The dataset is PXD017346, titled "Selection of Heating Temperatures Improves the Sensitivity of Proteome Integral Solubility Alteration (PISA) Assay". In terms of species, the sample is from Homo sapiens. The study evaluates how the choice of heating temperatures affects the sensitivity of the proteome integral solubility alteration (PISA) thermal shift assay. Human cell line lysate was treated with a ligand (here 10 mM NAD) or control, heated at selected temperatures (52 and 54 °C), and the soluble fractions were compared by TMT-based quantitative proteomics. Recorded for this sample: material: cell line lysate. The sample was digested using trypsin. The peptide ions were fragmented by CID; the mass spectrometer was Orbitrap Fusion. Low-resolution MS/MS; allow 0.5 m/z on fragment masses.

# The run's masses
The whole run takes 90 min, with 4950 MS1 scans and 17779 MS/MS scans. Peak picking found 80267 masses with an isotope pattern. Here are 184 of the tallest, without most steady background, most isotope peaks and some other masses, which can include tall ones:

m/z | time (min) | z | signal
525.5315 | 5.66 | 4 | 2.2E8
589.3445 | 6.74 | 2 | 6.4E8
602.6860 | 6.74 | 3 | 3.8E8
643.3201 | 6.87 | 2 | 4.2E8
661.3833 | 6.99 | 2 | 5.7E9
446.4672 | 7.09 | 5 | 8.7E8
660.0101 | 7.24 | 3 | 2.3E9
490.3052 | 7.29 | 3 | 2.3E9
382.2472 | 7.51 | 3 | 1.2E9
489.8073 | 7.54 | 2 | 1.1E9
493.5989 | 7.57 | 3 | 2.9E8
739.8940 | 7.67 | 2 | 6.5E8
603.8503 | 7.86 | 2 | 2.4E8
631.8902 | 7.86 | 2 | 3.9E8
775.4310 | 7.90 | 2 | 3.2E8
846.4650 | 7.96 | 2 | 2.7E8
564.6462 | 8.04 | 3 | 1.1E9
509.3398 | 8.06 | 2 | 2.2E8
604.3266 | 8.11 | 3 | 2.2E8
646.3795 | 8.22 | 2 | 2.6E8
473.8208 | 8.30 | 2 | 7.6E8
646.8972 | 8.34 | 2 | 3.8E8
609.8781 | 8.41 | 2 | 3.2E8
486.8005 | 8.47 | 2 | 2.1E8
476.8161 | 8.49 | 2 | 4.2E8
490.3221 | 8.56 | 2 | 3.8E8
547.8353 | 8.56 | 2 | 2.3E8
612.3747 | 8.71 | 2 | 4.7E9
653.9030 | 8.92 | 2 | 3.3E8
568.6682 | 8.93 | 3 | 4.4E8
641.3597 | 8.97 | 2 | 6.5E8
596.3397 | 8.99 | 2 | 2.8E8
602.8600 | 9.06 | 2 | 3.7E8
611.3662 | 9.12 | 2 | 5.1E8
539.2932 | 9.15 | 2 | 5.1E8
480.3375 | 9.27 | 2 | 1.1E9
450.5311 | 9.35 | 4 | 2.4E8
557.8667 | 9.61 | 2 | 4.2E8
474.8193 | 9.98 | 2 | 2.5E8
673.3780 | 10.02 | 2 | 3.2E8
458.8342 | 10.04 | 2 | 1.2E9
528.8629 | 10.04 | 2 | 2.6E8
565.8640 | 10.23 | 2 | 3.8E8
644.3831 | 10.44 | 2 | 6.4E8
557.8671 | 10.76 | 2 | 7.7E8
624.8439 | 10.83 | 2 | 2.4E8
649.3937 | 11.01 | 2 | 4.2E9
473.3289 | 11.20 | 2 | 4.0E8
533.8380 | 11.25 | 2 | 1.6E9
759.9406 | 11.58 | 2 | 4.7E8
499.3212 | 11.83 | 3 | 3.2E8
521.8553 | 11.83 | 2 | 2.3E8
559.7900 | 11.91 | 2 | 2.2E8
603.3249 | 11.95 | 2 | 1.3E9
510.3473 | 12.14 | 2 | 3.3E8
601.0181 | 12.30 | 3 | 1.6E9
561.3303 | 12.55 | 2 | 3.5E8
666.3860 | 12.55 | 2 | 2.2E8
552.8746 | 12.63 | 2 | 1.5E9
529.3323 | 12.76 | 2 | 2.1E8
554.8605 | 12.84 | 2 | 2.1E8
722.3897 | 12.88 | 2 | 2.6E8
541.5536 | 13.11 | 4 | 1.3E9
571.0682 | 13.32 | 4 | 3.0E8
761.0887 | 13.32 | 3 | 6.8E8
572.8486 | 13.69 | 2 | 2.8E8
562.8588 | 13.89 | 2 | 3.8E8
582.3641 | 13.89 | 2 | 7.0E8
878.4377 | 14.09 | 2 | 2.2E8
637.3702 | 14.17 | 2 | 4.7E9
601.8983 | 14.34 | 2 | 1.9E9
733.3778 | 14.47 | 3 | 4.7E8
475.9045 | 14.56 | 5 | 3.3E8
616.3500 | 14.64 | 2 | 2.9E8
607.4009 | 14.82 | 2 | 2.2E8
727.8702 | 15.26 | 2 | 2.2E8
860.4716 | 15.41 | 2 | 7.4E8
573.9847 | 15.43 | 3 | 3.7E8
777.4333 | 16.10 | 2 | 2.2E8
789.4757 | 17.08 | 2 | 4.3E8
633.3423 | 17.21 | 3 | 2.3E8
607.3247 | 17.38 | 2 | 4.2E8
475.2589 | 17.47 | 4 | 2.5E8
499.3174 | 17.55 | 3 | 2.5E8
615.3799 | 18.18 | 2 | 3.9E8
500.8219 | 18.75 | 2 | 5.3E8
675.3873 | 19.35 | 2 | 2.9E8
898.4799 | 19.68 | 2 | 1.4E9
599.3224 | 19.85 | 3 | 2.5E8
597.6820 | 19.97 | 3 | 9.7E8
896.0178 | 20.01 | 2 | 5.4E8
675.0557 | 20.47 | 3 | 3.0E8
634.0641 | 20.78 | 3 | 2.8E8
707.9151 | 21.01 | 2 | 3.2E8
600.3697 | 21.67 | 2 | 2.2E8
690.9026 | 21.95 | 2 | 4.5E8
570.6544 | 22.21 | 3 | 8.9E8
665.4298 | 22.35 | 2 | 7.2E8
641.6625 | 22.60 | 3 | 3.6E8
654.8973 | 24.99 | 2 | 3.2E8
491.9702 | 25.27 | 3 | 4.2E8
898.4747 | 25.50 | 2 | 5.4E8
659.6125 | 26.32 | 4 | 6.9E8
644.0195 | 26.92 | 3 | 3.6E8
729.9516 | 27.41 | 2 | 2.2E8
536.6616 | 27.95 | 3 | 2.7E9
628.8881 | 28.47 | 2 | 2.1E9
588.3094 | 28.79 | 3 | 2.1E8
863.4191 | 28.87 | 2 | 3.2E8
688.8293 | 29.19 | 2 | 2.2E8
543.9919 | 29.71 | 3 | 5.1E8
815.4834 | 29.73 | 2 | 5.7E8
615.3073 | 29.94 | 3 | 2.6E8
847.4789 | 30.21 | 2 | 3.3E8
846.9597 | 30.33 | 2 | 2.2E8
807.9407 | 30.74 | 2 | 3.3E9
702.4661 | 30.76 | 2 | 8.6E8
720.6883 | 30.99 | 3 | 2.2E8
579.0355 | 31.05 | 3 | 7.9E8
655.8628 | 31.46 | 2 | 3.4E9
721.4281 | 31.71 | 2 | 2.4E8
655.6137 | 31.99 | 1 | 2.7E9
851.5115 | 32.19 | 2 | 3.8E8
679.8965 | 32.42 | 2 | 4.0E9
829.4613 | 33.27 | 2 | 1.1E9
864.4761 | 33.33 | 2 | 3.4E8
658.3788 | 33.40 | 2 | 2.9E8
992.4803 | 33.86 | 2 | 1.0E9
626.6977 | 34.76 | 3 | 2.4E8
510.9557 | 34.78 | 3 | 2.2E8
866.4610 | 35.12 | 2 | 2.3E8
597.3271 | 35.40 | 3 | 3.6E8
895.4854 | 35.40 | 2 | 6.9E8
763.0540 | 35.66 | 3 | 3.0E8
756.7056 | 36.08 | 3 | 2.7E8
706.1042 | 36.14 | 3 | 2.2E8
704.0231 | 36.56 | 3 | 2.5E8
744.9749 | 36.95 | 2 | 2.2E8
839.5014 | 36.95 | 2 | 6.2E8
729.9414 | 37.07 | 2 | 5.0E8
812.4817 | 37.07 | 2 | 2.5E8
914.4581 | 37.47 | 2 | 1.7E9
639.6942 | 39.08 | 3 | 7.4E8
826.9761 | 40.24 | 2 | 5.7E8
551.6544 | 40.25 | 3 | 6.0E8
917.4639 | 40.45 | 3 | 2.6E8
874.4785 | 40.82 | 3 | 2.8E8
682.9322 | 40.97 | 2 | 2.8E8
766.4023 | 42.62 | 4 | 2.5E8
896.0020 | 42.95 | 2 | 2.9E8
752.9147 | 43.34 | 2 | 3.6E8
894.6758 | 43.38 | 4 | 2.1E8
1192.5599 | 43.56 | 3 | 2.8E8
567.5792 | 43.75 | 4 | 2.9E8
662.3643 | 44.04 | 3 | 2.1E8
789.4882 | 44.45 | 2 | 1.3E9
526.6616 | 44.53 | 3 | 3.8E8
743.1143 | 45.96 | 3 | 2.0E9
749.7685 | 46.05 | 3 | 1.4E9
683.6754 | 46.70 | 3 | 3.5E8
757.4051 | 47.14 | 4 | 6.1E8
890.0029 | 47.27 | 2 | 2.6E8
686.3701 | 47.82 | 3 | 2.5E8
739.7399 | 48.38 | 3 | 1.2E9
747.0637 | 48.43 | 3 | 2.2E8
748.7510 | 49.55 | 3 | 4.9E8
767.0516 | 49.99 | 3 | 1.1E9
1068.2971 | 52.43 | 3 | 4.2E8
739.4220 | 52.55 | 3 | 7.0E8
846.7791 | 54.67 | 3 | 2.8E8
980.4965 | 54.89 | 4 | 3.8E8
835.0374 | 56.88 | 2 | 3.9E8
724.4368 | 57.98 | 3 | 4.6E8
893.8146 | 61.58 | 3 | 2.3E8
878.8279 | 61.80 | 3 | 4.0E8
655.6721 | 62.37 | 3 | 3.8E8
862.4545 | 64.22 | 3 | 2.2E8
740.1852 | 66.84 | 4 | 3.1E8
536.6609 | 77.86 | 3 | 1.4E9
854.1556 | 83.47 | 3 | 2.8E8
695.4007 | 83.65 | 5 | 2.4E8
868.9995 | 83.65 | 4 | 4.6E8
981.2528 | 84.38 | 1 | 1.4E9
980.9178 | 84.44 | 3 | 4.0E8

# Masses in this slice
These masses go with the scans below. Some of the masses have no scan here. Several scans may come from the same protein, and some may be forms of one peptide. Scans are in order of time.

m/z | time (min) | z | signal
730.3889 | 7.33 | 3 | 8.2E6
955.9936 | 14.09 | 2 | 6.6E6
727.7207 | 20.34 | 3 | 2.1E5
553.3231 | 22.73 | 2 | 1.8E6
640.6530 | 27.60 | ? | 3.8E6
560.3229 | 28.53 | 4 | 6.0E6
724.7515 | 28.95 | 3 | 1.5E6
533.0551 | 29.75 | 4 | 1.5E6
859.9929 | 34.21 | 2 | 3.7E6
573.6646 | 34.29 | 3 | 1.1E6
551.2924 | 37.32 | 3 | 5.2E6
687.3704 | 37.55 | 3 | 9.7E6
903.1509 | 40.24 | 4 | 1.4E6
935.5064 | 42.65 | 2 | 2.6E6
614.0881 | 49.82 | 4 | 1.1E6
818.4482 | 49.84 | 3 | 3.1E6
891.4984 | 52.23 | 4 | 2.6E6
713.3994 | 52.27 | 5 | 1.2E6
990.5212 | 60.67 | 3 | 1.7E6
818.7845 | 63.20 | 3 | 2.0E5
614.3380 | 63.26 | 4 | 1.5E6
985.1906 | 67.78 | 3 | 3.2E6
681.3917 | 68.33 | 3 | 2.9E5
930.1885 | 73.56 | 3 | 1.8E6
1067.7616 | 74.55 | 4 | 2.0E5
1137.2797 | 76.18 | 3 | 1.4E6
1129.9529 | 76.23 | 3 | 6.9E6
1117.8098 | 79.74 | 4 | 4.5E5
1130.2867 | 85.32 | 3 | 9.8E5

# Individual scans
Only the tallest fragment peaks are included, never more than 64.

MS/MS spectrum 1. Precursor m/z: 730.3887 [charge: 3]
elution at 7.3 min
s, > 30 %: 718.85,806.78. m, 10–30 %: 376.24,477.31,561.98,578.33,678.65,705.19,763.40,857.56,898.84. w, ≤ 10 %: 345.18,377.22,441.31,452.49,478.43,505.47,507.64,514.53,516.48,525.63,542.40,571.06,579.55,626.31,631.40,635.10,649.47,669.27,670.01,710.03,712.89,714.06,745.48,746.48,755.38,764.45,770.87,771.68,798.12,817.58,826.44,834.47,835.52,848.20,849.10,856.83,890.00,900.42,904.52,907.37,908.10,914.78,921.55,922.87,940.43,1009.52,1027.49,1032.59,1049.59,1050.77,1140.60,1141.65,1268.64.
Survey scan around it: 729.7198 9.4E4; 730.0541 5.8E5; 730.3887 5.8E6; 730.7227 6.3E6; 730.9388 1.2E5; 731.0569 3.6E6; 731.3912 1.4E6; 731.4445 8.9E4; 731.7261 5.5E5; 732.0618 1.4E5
Peptide: [+229.1629]-DPPSEANSIQSANATTK[+229.1629]
Est. probability: 99%
Fragment matches:
345.18,b1+
376.24,y1+
377.22,y1+ iso1
477.31,y2+
478.43,y2+ iso1
505.47,b8-H2O++
561.98,b9-H2O++
571.06,b9++
578.33,y3+
626.31,b4+
631.40,y4-H2O+
649.47,y4+
669.27,b11-H2O++
678.65,b11++
705.19,b12-H2O++ or b12-NH3++
745.48,y5-H2O+
755.38,b5+
763.40,y5+
764.45,y5+ iso1
770.87,b13++
806.78,b14++
826.44,b6+
834.47,y6+
835.52,y6+ iso1
898.84,b16-H2O++ or b16-NH3++
904.52,y7-NH3+
921.55,y7+
922.87,y16++
940.43,b7+
1027.49,b8+
1049.59,y8+
1050.77,y8+ iso1
1140.60,b9+
1141.65,b9+ iso1
1268.64,b10+

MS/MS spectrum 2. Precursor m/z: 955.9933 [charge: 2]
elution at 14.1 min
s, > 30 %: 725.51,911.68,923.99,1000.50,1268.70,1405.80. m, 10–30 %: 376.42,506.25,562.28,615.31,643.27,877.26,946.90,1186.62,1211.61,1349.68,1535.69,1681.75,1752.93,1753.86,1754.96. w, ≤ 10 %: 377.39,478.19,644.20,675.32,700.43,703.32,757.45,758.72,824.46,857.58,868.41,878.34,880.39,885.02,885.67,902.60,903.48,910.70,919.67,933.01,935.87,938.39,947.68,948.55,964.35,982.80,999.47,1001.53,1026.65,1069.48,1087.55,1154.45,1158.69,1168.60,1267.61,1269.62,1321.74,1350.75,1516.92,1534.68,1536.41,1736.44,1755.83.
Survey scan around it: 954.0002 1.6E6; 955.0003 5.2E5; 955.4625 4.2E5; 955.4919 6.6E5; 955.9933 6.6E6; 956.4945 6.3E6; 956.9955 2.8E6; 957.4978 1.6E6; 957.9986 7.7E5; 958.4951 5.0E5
Peptide: [+229.1629]-FEHGGQDSVYWK[+229.1629]
Est. probability: 99%
Fragment matches:
376.42,y1+
478.19,a2+
506.25,b2+
562.28,y2+
615.31,a3+
643.27,b3+
644.20,b3+ iso1
700.43,b4+
703.32,y10++
725.51,y3+
757.45,b5+
824.46,y4+
857.58,a6+
868.41,b6-NH3+
885.67,b6+
911.68,y5+
946.90,p-H2O++
1000.50,b7+
1001.53,b7+ iso1
1026.65,y6+
1069.48,b8-H2O+
1087.55,b8+
1158.69,a9+
1168.60,b9-H2O+
1186.62,b9+
1211.61,y8+
1268.70,y9+
1269.62,y9+ iso1
1321.74,a10+
1349.68,b10+
1350.75,b10+ iso1
1405.80,y10+
1516.92,y11-H2O+
1534.68,y11+
1535.69,b11+

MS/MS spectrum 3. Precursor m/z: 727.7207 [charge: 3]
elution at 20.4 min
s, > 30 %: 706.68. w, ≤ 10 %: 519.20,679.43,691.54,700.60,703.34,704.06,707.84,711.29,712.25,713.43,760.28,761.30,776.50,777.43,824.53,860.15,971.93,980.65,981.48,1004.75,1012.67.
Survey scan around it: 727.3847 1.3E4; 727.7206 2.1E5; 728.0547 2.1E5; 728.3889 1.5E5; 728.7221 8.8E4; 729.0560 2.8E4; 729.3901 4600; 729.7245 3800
Peptide: [+229.1629]-MGTPVPRPPQDM[+15.9949]GQIGVR
Est. probability: 50%
Other contenders: [+229.1629]-M[+15.9949]GTPVPRPPQDMGQIGVR (10%)
Fragment matches (best match):
703.34,b11++
776.50,y7+
777.43,y7+ iso1

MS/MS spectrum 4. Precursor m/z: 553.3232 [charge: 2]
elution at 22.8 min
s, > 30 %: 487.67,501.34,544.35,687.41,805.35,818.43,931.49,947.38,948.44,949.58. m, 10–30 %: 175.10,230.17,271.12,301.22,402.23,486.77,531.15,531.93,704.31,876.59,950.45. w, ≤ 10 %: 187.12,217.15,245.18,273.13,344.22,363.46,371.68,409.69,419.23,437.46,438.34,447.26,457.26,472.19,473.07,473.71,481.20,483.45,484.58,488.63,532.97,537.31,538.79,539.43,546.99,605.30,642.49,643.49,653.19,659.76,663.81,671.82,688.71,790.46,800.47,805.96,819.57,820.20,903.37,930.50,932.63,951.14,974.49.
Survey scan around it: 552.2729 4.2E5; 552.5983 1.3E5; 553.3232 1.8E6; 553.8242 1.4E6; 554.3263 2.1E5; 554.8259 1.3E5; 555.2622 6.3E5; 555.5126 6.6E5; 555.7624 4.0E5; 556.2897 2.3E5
Peptide: [+229.1629]-ATVWMLR
Est. probability: 99%
Fragment matches:
175.10,y1+
271.12,y2-NH3+
273.13,a1+
301.22,b1+
402.23,b2+
419.23,y3+
501.34,b3+
544.35,p-H2O++
605.30,y4+
687.41,b4+
704.31,y5+
790.46,a5+
800.47,b5-H2O+
805.35,y6+
818.43,b5+
819.57,b5+ iso1
931.49,b6+
932.63,b6+ iso1

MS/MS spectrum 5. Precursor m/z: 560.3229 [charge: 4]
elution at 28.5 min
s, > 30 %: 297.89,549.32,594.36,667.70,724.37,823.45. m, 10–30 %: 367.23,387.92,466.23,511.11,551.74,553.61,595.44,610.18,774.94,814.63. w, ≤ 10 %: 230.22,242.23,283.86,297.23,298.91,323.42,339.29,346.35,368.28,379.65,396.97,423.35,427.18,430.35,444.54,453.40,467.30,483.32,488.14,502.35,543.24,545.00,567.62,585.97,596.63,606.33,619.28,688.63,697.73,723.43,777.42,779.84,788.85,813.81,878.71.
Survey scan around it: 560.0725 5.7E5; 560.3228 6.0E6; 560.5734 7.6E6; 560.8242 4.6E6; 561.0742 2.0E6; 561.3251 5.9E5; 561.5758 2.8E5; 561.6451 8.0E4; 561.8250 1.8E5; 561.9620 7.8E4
Peptide: [+229.1629]-HVQPTLDLMEAELRK[+229.1629]
Est. probability: 99%
Fragment matches:
297.89,b3++
323.42,y3++
367.23,b1+
368.28,b1+ iso1
387.92,y4++ or b5-H2O++
396.97,b5++
423.35,y5++
466.23,b2+
467.30,b2+ iso1
488.14,y6++
511.11,b7++
549.32,y12+++
553.61,y7++
567.62,b8++
594.36,b3+
595.44,b3+ iso1
610.18,y8++
667.70,y9++
724.37,y10++
823.45,y12++

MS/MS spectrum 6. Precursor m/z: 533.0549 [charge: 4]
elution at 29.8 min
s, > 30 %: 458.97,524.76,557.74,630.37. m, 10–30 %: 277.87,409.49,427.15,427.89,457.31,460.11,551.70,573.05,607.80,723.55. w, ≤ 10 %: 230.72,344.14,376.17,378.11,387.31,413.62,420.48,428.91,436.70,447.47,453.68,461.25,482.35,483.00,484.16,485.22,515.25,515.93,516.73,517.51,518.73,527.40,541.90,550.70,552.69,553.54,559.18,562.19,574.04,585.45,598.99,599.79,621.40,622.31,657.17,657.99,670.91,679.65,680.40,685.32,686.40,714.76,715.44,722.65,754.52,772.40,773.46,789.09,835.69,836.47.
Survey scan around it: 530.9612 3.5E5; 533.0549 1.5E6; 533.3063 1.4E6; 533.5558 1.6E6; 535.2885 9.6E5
Peptide: [+229.1629]-NIPMSVNDIVK[+229.1629]PGMR
Est. probability: 99%
Fragment matches:
277.87,b3++
409.49,y5++
453.68,y10+++
457.31,b2+
458.97,y6++
573.05,y8++
607.80,b9++
685.32,b4+
772.40,b5+
773.46,b5+ iso1

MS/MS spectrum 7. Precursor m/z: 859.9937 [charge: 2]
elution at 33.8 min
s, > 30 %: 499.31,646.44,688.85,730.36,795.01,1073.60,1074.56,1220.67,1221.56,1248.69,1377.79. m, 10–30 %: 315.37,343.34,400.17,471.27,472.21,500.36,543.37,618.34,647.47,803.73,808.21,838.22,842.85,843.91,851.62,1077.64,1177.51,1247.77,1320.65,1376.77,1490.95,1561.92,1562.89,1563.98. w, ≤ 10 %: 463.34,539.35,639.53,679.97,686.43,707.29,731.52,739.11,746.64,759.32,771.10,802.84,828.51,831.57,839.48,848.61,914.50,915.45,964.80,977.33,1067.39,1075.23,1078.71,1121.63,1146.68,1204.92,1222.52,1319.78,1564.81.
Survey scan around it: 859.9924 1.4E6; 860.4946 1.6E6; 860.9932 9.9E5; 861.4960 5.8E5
Peptide: [+229.1629]-IGVFPGNYVAPVTR
Est. probability: 99%
Fragment matches:
315.37,a1+
343.34,b1+
400.17,b2+
471.27,a3+
499.31,b3+
500.36,b3+ iso1
543.37,y5+
646.44,b4+
647.47,b4+ iso1
679.97,y13-H2O++
688.85,y13++
914.50,b7+
915.45,b7+ iso1
1073.60,y10+
1077.64,b8+
1078.71,b8+ iso1
1220.67,y11+
1247.77,b10+
1319.78,y12+
1376.77,y13+

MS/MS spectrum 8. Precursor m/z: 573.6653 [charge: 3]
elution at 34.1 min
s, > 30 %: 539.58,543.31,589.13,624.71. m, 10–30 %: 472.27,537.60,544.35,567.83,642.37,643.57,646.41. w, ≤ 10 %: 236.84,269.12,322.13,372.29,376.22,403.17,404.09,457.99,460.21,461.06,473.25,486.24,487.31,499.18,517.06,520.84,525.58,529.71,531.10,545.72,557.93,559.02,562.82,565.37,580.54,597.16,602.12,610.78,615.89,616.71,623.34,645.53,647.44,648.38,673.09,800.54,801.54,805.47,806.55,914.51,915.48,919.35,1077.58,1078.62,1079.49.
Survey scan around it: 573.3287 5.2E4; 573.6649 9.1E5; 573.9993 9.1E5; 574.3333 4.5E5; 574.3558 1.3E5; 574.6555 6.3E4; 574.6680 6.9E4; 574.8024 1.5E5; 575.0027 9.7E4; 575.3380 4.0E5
Same neutral mass as scan 7, at another charge and at about the same time. The peaks in common include scan 7's b4+, b7+, b8+ and y5+.
Peptide: [+229.1629]-IGVFPGNYVAPVTR
Est. probability: 99%
Fragment matches:
236.84,y4++
403.17,y7++
457.99,b7++
472.27,y4+
473.25,y4+ iso1
537.60,y10++
539.58,b8++
543.31,y5+
544.35,y5+ iso1
567.83,p-H2O+++
589.13,b9++
624.71,b10++
642.37,y6+
646.41,b4+
647.44,b4+ iso1
800.54,b6+
801.54,b6+ iso1
805.47,y7+
806.55,y7+ iso1
914.51,b7+
915.48,b7+ iso1
1077.58,b8+
1078.62,b8+ iso1

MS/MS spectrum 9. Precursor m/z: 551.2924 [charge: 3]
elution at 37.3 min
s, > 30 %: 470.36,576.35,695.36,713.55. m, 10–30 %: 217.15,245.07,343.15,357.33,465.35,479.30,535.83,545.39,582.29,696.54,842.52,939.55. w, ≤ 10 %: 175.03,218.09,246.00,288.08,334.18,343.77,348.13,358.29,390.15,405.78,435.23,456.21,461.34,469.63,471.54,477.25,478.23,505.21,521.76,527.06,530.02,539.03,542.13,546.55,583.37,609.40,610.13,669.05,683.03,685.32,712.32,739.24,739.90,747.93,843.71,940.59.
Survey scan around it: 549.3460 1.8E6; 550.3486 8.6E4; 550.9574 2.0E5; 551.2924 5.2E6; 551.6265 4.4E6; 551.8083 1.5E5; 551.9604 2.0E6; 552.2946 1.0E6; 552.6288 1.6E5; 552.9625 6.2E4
Peptide: [+229.1629]-C[+57.0215]ADHPFLFFIR
Est. probability: 99%
Fragment matches:
357.33,b4++
405.78,b5++
435.23,y3+
470.36,y7++
479.30,b6++
535.83,b7++
539.03,y8++
545.39,p-H2O+++
576.35,b3+
582.29,y4+
583.37,y4+ iso1
609.40,b8++
683.03,b9++
685.32,a4+
695.36,y5+
696.54,y5+ iso1
713.55,b4+
842.52,y6+
843.71,y6+ iso1
939.55,y7+
940.59,y7+ iso1

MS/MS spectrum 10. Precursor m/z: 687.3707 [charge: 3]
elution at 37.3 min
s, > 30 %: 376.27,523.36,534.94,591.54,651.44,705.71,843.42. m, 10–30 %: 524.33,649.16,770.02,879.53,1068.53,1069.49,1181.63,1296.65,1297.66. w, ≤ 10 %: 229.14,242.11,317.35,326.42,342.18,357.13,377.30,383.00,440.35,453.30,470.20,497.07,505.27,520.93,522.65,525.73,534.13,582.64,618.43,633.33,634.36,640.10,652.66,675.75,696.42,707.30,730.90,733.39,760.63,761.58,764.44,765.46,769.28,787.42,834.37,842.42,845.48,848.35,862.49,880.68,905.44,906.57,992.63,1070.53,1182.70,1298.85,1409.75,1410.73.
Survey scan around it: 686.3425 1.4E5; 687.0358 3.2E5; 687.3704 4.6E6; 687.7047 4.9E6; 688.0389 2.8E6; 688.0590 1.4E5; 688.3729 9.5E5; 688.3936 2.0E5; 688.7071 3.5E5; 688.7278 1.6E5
Peptide: [+229.1629]-LSSTDDGYIDLQFK[+229.1629]
Est. probability: 99%
Fragment matches:
326.42,y3++
376.27,y1+
377.30,y1+ iso1
383.00,y4++
440.35,y5++
497.07,y6++
505.27,y2-H2O+
523.36,y2+
524.33,y2+ iso1
525.73,b8-H2O++
534.94,b8++
591.54,b9++
618.43,b4+
634.36,y3-NH3+
649.16,b10++
651.44,y3+
696.42,b11-H2O++
705.71,b11++
733.39,b5+
764.44,y4+
765.46,y4+ iso1
862.49,y5-NH3+
879.53,y5+
880.68,y5+ iso1
905.44,b7+
906.57,b7+ iso1
992.63,y6+
1068.53,b8+
1069.49,b8+ iso1
1181.63,b9+
1182.70,b9+ iso1
1296.65,b10+
1297.66,b10+ iso1
1409.75,b11+
1410.73,b11+ iso1

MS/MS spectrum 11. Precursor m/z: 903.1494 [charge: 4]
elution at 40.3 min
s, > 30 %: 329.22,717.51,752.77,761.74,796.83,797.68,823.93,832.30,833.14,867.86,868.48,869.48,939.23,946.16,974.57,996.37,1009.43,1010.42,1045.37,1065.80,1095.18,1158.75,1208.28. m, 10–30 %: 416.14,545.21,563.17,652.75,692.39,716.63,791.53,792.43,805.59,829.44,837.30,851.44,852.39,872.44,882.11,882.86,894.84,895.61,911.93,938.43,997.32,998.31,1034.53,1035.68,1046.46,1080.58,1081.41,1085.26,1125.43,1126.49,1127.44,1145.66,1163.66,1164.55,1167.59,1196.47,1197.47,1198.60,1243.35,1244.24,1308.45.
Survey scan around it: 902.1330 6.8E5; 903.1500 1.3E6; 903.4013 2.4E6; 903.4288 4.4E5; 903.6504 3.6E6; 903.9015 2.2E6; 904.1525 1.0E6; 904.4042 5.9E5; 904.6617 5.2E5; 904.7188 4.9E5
Peptide: [+229.1629]-SFVEVNEEGTEAAAASSC[+57.0215]FVVAEC[+57.0215]C[+57.0215]MESGPR
Est. probability: 99%
Fragment matches:
329.22,y3+
416.14,y4+
545.21,y5+
563.17,b3+ or y9++
692.39,b4+
791.53,b5+
792.43,b5+ iso1
851.44,y14++
867.86,b15++
894.84,y15++
911.93,b16++
938.43,y16++
946.16,b17-H2O++
996.37,y8+
997.32,y8+ iso1
1009.43,y18++
1034.53,b7+
1045.37,y19++
1080.58,y20++
1125.43,y9+
1126.49,y9+ iso1
1163.66,b8+
1164.55,b8+ iso1
1196.47,y10+
1197.47,y10+ iso1
1243.35,b22++

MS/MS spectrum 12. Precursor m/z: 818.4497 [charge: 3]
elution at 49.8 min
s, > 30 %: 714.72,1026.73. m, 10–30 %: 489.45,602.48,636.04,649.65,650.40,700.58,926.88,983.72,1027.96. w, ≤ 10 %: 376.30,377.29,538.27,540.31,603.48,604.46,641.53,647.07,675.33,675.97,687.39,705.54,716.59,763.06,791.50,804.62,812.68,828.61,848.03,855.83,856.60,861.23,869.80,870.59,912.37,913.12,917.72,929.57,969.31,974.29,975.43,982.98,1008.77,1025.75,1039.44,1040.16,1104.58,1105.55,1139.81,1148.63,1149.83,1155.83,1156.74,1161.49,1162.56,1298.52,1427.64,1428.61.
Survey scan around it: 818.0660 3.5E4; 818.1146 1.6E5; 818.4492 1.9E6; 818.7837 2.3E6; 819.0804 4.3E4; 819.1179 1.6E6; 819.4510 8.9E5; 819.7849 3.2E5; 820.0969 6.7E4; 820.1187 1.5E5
Peptide: [+229.1629]-FYFQC[+57.0215]EGHEPTLLLIK[+229.1629]
Est. probability: 99%
Fragment matches:
376.30,y1+
377.29,b1+
489.45,y2+
540.31,b2+
602.48,y3+
603.48,y3+ iso1
649.65,b8++
687.39,b3+
714.72,b9++
763.06,b10++
812.68,p-H2O+++
828.61,y5+
869.80,b12++
926.88,b13++
982.98,b14++
1026.73,y7+
1104.58,b6+
1105.55,b6+ iso1
1155.83,y8+
1156.74,y8+ iso1
1161.49,b7+
1162.56,b7+ iso1
1427.64,b9+
1428.61,b9+ iso1

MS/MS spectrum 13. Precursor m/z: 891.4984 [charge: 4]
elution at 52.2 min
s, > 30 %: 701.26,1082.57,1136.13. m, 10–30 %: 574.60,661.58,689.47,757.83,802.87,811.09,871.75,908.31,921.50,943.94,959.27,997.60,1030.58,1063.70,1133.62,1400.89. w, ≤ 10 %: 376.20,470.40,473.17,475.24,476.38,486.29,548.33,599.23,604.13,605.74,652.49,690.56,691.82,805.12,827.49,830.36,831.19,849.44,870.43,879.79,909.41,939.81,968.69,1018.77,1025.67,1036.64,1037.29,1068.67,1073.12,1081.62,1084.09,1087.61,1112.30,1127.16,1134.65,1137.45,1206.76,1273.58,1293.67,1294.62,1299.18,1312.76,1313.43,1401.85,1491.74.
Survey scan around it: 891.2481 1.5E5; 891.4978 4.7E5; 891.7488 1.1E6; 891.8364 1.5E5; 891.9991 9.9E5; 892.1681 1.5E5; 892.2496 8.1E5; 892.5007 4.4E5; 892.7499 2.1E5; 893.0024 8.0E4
Peptide: [+229.1629]-SGSSLPLFDC[+57.0215]PTWAGK[+229.1629]PPPGLHLDVVK[+229.1629]
Est. probability: 99%
Fragment matches:
376.20,y1+
470.40,y6++
548.33,b4+
574.60,y3+
604.13,y9++
652.49,y10++
661.58,b5+
689.47,y4+
690.56,y4+ iso1
691.82,y15+++
701.26,y11++
757.83,y17+++
802.87,y5+
811.09,y18+++
871.75,b7+
879.79,y12++
908.31,y13++
921.50,b22+++ or y6-H2O+
939.81,y6+
943.94,y14++
959.27,b23+++
968.69,y22+++
997.60,b24+++
1018.77,b8+
1030.58,b25+++
1036.64,y15++
1063.70,b26+++
1082.57,b16++
1133.62,b9+
1134.65,b9+ iso1
1136.13,y17++
1273.58,y19++
1293.67,b10+
1294.62,b10+ iso1
1312.76,b21++
1400.89,y11+
1401.85,y11+ iso1
1491.74,b12+

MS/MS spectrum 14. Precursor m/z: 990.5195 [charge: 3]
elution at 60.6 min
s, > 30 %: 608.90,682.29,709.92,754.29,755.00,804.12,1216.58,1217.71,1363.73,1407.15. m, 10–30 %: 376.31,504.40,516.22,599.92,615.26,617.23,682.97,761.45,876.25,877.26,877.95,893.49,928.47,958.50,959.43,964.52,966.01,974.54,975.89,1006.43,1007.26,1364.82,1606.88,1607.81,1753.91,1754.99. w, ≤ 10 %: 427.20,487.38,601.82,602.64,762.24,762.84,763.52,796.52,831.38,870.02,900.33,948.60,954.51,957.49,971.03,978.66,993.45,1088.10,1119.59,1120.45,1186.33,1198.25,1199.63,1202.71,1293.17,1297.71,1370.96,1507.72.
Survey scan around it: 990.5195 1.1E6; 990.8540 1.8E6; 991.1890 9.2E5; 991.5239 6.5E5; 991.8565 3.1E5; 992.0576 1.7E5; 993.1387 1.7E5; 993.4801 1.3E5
Peptide: [+229.1629]-GIGM[+15.9949]GMTVPISFAVFPNEDGSLQK[+229.1629]
Est. probability: 45%
Other contenders: [+229.1629]-GIGMGM[+15.9949]TVPISFAVFPNEDGSLQK[+229.1629] (40%)
Fragment matches (best match):
376.31,y1+
487.38,y2-NH3+
504.40,y2+
601.82,b10++
608.90,y9++
682.29,y10++
709.92,b12-H2O++
754.29,b13++
761.45,y5+
804.12,b14++
877.95,b15++
893.49,b7+
964.52,a8+
974.54,b8-H2O+
1119.59,y8+
1120.45,y8+ iso1
1199.63,y9-NH3+
1202.71,b10+
1216.58,y9+
1217.71,y9+ iso1
1297.71,b23++
1363.73,y10+
1364.82,y10+ iso1
1507.72,b13+
1606.88,b14+
1607.81,b14+ iso1
1753.91,b15+
1754.99,b15+ iso1

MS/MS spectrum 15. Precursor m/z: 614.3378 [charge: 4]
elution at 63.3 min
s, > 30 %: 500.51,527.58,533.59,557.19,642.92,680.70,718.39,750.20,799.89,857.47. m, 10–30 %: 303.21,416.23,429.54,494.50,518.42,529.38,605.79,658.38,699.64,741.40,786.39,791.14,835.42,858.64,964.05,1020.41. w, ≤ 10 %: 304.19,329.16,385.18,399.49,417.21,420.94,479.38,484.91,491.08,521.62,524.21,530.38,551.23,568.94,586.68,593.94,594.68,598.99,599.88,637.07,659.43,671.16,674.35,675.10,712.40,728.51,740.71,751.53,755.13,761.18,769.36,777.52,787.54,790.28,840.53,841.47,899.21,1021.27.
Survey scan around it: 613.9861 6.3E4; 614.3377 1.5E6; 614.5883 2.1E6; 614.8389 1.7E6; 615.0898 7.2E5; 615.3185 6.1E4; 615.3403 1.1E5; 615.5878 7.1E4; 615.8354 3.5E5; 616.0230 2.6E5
Peptide: [+229.1629]-LNHQVSEVFNTVAQELLQR
Est. probability: 99%
Fragment matches:
303.21,y2+
416.23,y3+
417.21,y3+ iso1
529.38,y4+
530.38,y4+ iso1
568.94,b8++
658.38,y5+
659.43,y5+ iso1
699.64,b10++
750.20,b11++
786.39,y6+
787.54,y6+ iso1
799.89,b12++
835.42,b13++
857.47,y7+
858.64,y7+ iso1
899.21,b14++
1020.41,b16++ or b7-NH3+

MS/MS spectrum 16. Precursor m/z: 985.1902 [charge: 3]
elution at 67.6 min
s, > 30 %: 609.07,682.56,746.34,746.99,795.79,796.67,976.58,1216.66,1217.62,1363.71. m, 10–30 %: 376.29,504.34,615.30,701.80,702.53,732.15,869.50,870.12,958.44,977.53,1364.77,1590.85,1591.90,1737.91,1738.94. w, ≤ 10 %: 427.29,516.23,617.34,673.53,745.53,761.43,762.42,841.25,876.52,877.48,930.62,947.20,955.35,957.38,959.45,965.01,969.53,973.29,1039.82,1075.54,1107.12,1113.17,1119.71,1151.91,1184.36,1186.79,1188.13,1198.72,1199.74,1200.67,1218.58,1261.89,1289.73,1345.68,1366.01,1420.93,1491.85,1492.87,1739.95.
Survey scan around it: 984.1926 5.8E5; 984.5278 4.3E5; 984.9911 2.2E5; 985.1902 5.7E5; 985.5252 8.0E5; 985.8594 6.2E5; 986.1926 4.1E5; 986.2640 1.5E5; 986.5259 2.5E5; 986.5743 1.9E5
Peptide: [+229.1629]-GIGMGMTVPISFAVFPNEDGSLQK[+229.1629]
Est. probability: 99%
Fragment matches:
376.29,y1+
504.34,y2+
609.07,y9++
682.56,y10++
701.80,b12-H2O++
732.15,y11++
746.34,b13++
761.43,y5+
795.79,b14++
841.25,y13++
869.50,b15++
876.52,y6+
877.48,b7+
958.44,b8-H2O+
959.45,b8-H2O+ iso1
976.58,b8+
977.53,b8+ iso1
1119.71,y8+
1186.79,b10+
1198.72,y9-H2O+
1216.66,y9+
1217.62,y9+ iso1
1289.73,b23++
1345.68,y10-H2O+
1363.71,y10+
1364.77,y10+ iso1
1420.93,b12+
1491.85,b13+
1590.85,b14+
1591.90,b14+ iso1
1737.91,b15+
1738.94,b15+ iso1

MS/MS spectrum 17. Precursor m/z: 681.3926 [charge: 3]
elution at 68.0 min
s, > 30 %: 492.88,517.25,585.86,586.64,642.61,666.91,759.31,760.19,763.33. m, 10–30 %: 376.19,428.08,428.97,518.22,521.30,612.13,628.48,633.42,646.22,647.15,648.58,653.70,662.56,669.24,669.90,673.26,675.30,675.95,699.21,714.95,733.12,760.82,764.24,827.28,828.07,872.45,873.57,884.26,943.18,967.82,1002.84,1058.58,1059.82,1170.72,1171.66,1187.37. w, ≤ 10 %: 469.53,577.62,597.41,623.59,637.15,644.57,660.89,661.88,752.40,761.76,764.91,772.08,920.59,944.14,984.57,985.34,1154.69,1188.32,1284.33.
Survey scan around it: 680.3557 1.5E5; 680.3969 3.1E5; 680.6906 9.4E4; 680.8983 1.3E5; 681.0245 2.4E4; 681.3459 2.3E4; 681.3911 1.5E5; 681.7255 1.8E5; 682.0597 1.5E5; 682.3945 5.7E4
Peptide: [+229.1629]-RLNLEEWILEQLTR
Est. probability: 99%
Fragment matches:
492.88,b6++
517.25,y4+
518.22,y4+ iso1
585.86,b7++
633.42,b8-H2O++
642.61,b8++
646.22,y5+
699.21,b9++
759.31,y6+
760.19,y6+ iso1
763.33,b10++
872.45,y7+
873.57,y7+ iso1
884.26,b12++
984.57,b6+
1058.58,y8+
1170.72,b7+
1171.66,b7+ iso1
1187.37,y9+
1188.32,y9+ iso1

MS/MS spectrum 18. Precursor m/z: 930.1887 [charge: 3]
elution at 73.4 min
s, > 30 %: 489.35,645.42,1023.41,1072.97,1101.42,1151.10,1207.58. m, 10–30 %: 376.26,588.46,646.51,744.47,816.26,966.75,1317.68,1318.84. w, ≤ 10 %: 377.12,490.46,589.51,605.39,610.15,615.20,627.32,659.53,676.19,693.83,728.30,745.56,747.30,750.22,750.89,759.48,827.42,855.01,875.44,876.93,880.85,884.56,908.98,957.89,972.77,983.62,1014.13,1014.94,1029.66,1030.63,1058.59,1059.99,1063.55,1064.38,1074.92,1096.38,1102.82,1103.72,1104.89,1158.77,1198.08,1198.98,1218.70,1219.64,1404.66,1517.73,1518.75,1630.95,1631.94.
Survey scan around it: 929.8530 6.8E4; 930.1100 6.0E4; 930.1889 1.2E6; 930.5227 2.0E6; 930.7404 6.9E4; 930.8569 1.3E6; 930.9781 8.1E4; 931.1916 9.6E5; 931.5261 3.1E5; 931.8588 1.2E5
Peptide: [+229.1629]-NFNAAQDLDVSLLEGDLVGVIK[+229.1629]
Est. probability: 99%
Fragment matches:
376.26,y1+
377.12,y1+ iso1
489.35,y2+
490.46,y2+ iso1
588.46,y3+
589.51,y3+ iso1
605.39,b3+
645.42,y4+
646.51,y4+ iso1
693.83,b11-H2O++
744.47,y5+
745.56,y5+ iso1
747.30,b5+
759.48,b12++
816.26,b13++
875.44,b6+
880.85,b14++
908.98,b15++
966.75,b16++
972.77,y7+
1014.13,b17-H2O++
1023.41,b17++
1029.66,y8+
1030.63,y8+ iso1
1063.55,b18-H2O++
1072.97,b18++
1101.42,b19++
1158.77,y9+
1198.08,b21-H2O++
1207.58,b21++
1218.70,b9+
1219.64,b9+ iso1
1317.68,b10+
1318.84,b10+ iso1
1404.66,b11+
1517.73,b12+
1518.75,b12+ iso1
1630.95,b13+
1631.94,b13+ iso1

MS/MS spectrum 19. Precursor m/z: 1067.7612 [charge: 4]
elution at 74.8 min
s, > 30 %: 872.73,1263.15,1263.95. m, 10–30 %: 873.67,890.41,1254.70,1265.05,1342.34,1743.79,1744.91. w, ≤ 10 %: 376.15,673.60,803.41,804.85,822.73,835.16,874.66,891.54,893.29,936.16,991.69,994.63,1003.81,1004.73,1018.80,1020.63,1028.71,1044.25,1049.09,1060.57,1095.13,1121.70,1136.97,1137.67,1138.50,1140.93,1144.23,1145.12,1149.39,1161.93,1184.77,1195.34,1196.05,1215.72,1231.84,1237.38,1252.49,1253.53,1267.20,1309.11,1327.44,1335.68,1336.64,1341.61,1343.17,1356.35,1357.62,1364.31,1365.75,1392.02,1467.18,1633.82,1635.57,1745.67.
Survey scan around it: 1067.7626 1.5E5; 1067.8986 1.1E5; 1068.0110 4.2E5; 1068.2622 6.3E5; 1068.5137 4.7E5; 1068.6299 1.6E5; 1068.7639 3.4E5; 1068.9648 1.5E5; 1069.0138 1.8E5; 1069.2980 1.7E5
Peptide: [+229.1629]-LFGGSSDLMDYDNVPTTVFTPLEYGC[+57.0215]VGLSEEEAVAR
Est. probability: 90%
Fragment matches:
803.41,y7+
872.73,b14++
890.41,y8+
1060.57,y10+
1137.67,b9+
1138.50,b9+ iso1
1145.12,b19++
1252.49,b10+
1263.15,y23++
1743.79,b14+
1744.91,b14+ iso1

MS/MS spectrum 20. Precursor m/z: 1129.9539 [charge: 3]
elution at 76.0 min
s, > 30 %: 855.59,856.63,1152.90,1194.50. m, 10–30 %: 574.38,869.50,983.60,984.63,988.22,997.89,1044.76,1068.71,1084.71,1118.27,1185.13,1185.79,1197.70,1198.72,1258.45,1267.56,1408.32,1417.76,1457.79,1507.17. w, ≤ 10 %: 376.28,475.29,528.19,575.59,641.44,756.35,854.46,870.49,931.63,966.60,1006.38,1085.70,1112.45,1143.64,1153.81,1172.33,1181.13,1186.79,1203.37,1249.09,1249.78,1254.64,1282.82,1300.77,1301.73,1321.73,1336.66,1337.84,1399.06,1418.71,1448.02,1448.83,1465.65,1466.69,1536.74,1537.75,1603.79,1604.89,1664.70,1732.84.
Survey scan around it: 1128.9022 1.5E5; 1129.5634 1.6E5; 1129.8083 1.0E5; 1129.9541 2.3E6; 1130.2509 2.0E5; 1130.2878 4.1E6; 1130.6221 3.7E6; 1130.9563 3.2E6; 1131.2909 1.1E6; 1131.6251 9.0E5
Peptide: [+229.1629]-AQVIDLQAEGYWEELLDTTQPAIVVK[+229.1629]
Est. probability: 99%
Fragment matches:
376.28,y1+
475.29,y2+
528.19,b3+
574.38,y3+
641.44,b4+
756.35,b5+
855.59,y6+
856.63,y6+ iso1
869.50,b6+
870.49,b6+ iso1
931.63,b14++
966.60,y7-NH3+
983.60,y7+
984.63,y7+ iso1
988.22,b15++
1044.76,b16++
1068.71,b8+
1084.71,y8+
1085.70,y8+ iso1
1143.64,b18-H2O++
1152.90,b18++
1185.79,y9+
1186.79,y9+ iso1
1194.50,b19-H2O++
1197.70,b9+
1198.72,b9+ iso1
1254.64,b10+
1267.56,b20++
1282.82,y10-H2O+
1300.77,y10+
1301.73,y10+ iso1
1417.76,b11+
1418.71,b11+ iso1
1507.17,b25++
1603.79,b12+
1604.89,b12+ iso1
1732.84,b13+

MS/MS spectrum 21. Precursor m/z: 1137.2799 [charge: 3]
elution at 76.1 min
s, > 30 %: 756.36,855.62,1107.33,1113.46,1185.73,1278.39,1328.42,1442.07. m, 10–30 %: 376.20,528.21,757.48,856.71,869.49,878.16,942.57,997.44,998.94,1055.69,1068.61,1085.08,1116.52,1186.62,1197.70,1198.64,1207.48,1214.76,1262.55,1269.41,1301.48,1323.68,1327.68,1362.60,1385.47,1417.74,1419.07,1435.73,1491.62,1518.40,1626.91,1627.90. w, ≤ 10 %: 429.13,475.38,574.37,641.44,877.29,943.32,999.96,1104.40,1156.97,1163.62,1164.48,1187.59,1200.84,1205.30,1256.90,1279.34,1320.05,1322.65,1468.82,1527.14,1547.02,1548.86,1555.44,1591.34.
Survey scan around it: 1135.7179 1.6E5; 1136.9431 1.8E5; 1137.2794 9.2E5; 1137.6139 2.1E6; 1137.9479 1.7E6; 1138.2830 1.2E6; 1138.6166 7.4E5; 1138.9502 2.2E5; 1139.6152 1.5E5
Compared with scan 20, the neutral mass is about 21.98 Da heavier. Recurring here: scan 20's b8+, b9+, b11+, y1+, y2+, y3+, y6+ and y9+. Moved by the same mass, divided by the ion's charge: scan 20's b18++ to 1163.62, b20++ to 1278.39, y10+ to 1322.65.
Peptide: [+229.1629]-AQVIDLQAEGYWEELLDTTQPAIVVK[+229.1629] plus a sodium ion in place of a proton (+21.982 Da), site not determined
Est. probability: 90%
Fragment matches:
376.20,y1+
429.13,b2+
475.38,y2+
528.21,b3+
574.37,y3+
641.44,b4+
756.36,b5+
757.48,b5+ iso1
855.62,y6+
856.71,y6+ iso1
869.49,b6+
997.44,b7+ or y15++
1068.61,b8+
1107.33,y17++
1113.46,b17++
1163.62,b18++
1185.73,y9+
1186.62,y9+ iso1
1197.70,b9+
1205.30,b19-H2O++
1207.48,y19++
1269.41,b20-H2O++
1278.39,b20++
1322.65,y10+
1327.68,y21++
1362.60,b22++
1385.47,y22++
1417.74,b11+
1419.07,b23++
1435.73,y11+
1442.07,y23++
1491.62,y24++
1548.86,y12+
1555.44,y25++

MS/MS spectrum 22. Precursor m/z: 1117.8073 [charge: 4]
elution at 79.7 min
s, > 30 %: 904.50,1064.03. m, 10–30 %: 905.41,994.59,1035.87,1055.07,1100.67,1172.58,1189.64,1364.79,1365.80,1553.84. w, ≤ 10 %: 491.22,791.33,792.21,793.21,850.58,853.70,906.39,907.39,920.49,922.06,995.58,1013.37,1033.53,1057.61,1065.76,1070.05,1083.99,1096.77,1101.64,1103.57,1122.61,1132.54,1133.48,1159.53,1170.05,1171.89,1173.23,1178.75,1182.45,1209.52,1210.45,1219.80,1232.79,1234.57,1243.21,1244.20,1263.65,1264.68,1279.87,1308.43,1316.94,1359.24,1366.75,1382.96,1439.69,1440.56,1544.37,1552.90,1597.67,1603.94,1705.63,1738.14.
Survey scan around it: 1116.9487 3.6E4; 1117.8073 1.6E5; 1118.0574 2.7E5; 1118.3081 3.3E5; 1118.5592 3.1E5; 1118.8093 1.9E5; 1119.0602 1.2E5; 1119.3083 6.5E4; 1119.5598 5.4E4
Peptide: [+229.1629]-LVYWLPVYTPEYTEEMVPWHPC[+57.0215]LELVSNC[+57.0215]EQK[+229.1629]
Est. probability: 90%
Fragment matches:
791.33,b4+
793.21,y4+
904.50,b5+
905.41,b5+ iso1
907.39,y5+
922.06,y13++
994.59,y6+
995.58,y6+ iso1
1035.87,y23+++
1100.67,b7+
1101.64,b7+ iso1
1122.61,b16++
1172.58,b17++
1178.75,y17++
1189.64,y8-NH3+
1243.21,y18++
1263.65,b8+
1264.68,b8+ iso1
1364.79,b9+
1365.80,b9+ iso1
1439.69,y21++
1552.90,y23++

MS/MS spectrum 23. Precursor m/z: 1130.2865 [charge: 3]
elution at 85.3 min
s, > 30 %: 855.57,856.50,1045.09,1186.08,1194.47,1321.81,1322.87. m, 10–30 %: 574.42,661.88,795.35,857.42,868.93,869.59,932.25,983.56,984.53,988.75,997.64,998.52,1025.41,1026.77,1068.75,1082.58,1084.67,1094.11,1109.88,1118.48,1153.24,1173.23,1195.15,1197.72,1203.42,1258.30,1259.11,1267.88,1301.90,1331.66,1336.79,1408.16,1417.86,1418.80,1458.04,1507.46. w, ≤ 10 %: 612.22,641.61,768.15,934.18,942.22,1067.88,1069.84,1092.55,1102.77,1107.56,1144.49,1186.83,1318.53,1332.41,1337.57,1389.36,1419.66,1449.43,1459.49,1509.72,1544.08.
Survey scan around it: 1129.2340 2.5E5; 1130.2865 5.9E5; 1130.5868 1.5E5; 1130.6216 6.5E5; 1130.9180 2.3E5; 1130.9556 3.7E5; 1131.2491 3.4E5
Peptide: [+229.1629]-AQVIDLQ[+0.9840]AEGYWEELLDTTQPAIVVK[+229.1629]
Est. probability: 35%
Fragment matches:
574.42,y3+
641.61,b4+
855.57,y6+
869.59,b6+
932.25,b14++
983.56,y7+
988.75,b15++
1045.09,b16++
1067.88,y16++
1084.67,y8+
1102.77,b17++
1153.24,b18++
1186.08,y9+
1194.47,b19-H2O++
1267.88,b20++
1408.16,b23++
1458.04,b24++
1507.46,b25++
1509.72,y12-NH3+

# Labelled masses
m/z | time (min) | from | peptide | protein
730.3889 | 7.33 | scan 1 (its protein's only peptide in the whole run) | [+229.1629]-DPPSEANSIQSANATTK[+229.1629] | RYBP (rests on one peptide)
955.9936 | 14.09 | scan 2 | [+229.1629]-FEHGGQDSVYWK[+229.1629] | FBXO2
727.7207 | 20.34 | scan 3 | [+229.1629]-MGTPVPRPPQDM[+15.9949]GQIGVR (uncertain) | SF3B2, if the peptide is right
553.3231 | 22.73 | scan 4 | [+229.1629]-ATVWMLR | CSPG4
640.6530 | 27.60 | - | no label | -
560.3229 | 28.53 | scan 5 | [+229.1629]-HVQPTLDLMEAELRK[+229.1629] | CSPG4
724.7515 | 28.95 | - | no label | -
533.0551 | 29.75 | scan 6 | [+229.1629]-NIPMSVNDIVK[+229.1629]PGMR | DNAJB4
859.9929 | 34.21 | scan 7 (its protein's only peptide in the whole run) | [+229.1629]-IGVFPGNYVAPVTR | SH3RF1 (rests on one peptide)
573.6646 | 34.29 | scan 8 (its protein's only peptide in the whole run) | [+229.1629]-IGVFPGNYVAPVTR | SH3RF1 (rests on one peptide)
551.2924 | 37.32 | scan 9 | [+229.1629]-C[+57.0215]ADHPFLFFIR | SERPINB9 (or a close relative)
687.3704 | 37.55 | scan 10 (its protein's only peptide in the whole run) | [+229.1629]-LSSTDDGYIDLQFK[+229.1629] | TMEM230 (rests on one peptide)
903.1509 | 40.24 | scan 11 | [+229.1629]-SFVEVNEEGTEAAAASSC[+57.0215]FVVAEC[+57.0215]C[+57.0215]MESGPR | SERPINB9
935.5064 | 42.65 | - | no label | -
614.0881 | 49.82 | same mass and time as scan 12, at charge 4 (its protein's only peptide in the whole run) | [+229.1629]-FYFQC[+57.0215]EGHEPTLLLIK[+229.1629] | TBC1D24 (rests on one peptide)
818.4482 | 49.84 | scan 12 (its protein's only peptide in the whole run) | [+229.1629]-FYFQC[+57.0215]EGHEPTLLLIK[+229.1629] | TBC1D24 (rests on one peptide)
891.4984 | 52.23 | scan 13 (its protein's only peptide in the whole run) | [+229.1629]-SGSSLPLFDC[+57.0215]PTWAGK[+229.1629]PPPGLHLDVVK[+229.1629] | PPP1R8 (rests on one peptide)
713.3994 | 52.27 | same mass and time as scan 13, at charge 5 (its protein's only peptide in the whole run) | [+229.1629]-SGSSLPLFDC[+57.0215]PTWAGK[+229.1629]PPPGLHLDVVK[+229.1629] | PPP1R8 (rests on one peptide)
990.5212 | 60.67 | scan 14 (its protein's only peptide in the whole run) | [+229.1629]-GIGM[+15.9949]GMTVPISFAVFPNEDGSLQK[+229.1629] (site uncertain) | HEBP1 (rests on one peptide)
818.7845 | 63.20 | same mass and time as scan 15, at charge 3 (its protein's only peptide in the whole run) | [+229.1629]-LNHQVSEVFNTVAQELLQR | RAB17 (rests on one peptide)
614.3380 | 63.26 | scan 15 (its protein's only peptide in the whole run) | [+229.1629]-LNHQVSEVFNTVAQELLQR | RAB17 (rests on one peptide)
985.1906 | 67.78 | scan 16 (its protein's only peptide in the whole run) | [+229.1629]-GIGMGMTVPISFAVFPNEDGSLQK[+229.1629] | HEBP1 (rests on one peptide)
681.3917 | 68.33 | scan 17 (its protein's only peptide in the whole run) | [+229.1629]-RLNLEEWILEQLTR | PPP1R14B (rests on one peptide)
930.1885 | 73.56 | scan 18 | [+229.1629]-NFNAAQDLDVSLLEGDLVGVIK[+229.1629] | DNMBP
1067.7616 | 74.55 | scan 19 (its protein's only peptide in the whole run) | [+229.1629]-LFGGSSDLMDYDNVPTTVFTPLEYGC[+57.0215]VGLSEEEAVAR | TXNRD2 (rests on one peptide)
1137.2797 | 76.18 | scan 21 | [+229.1629]-AQVIDLQAEGYWEELLDTTQPAIVVK[+229.1629] and a sodium ion in place of a proton (+21.982 Da), position not fixed by the fragments | FBXO2
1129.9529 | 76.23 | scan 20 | [+229.1629]-AQVIDLQAEGYWEELLDTTQPAIVVK[+229.1629] | FBXO2
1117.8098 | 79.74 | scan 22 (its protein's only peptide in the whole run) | [+229.1629]-LVYWLPVYTPEYTEEMVPWHPC[+57.0215]LELVSNC[+57.0215]EQK[+229.1629] | TRMT11 (rests on one peptide)
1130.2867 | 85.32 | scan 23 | [+229.1629]-AQVIDLQ[+0.9840]AEGYWEELLDTTQPAIVVK[+229.1629] (only a guess) | FBXO2, if the peptide is right

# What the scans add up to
- Scans 2, 20 and 21: 2 peptides of F-box only protein 2 (FBXO2, Q9UK22). These scans cover residues 179-204 and 269-280 of its 296 residues. Scan 23 may belong here too.
- Scans 4 and 5: 2 peptides of Chondroitin sulfate proteoglycan 4 (CSPG4, Q6UVK1). These scans cover residues 451-465 and 782-788 of its 2322 residues.
- Scans 9 and 11: 2 peptides of Serpin B9 (SERPINB9, P50453). These scans cover residues 318-348 and 350-360 of its 376 residues. 1 of the peptides could also come from a close relative.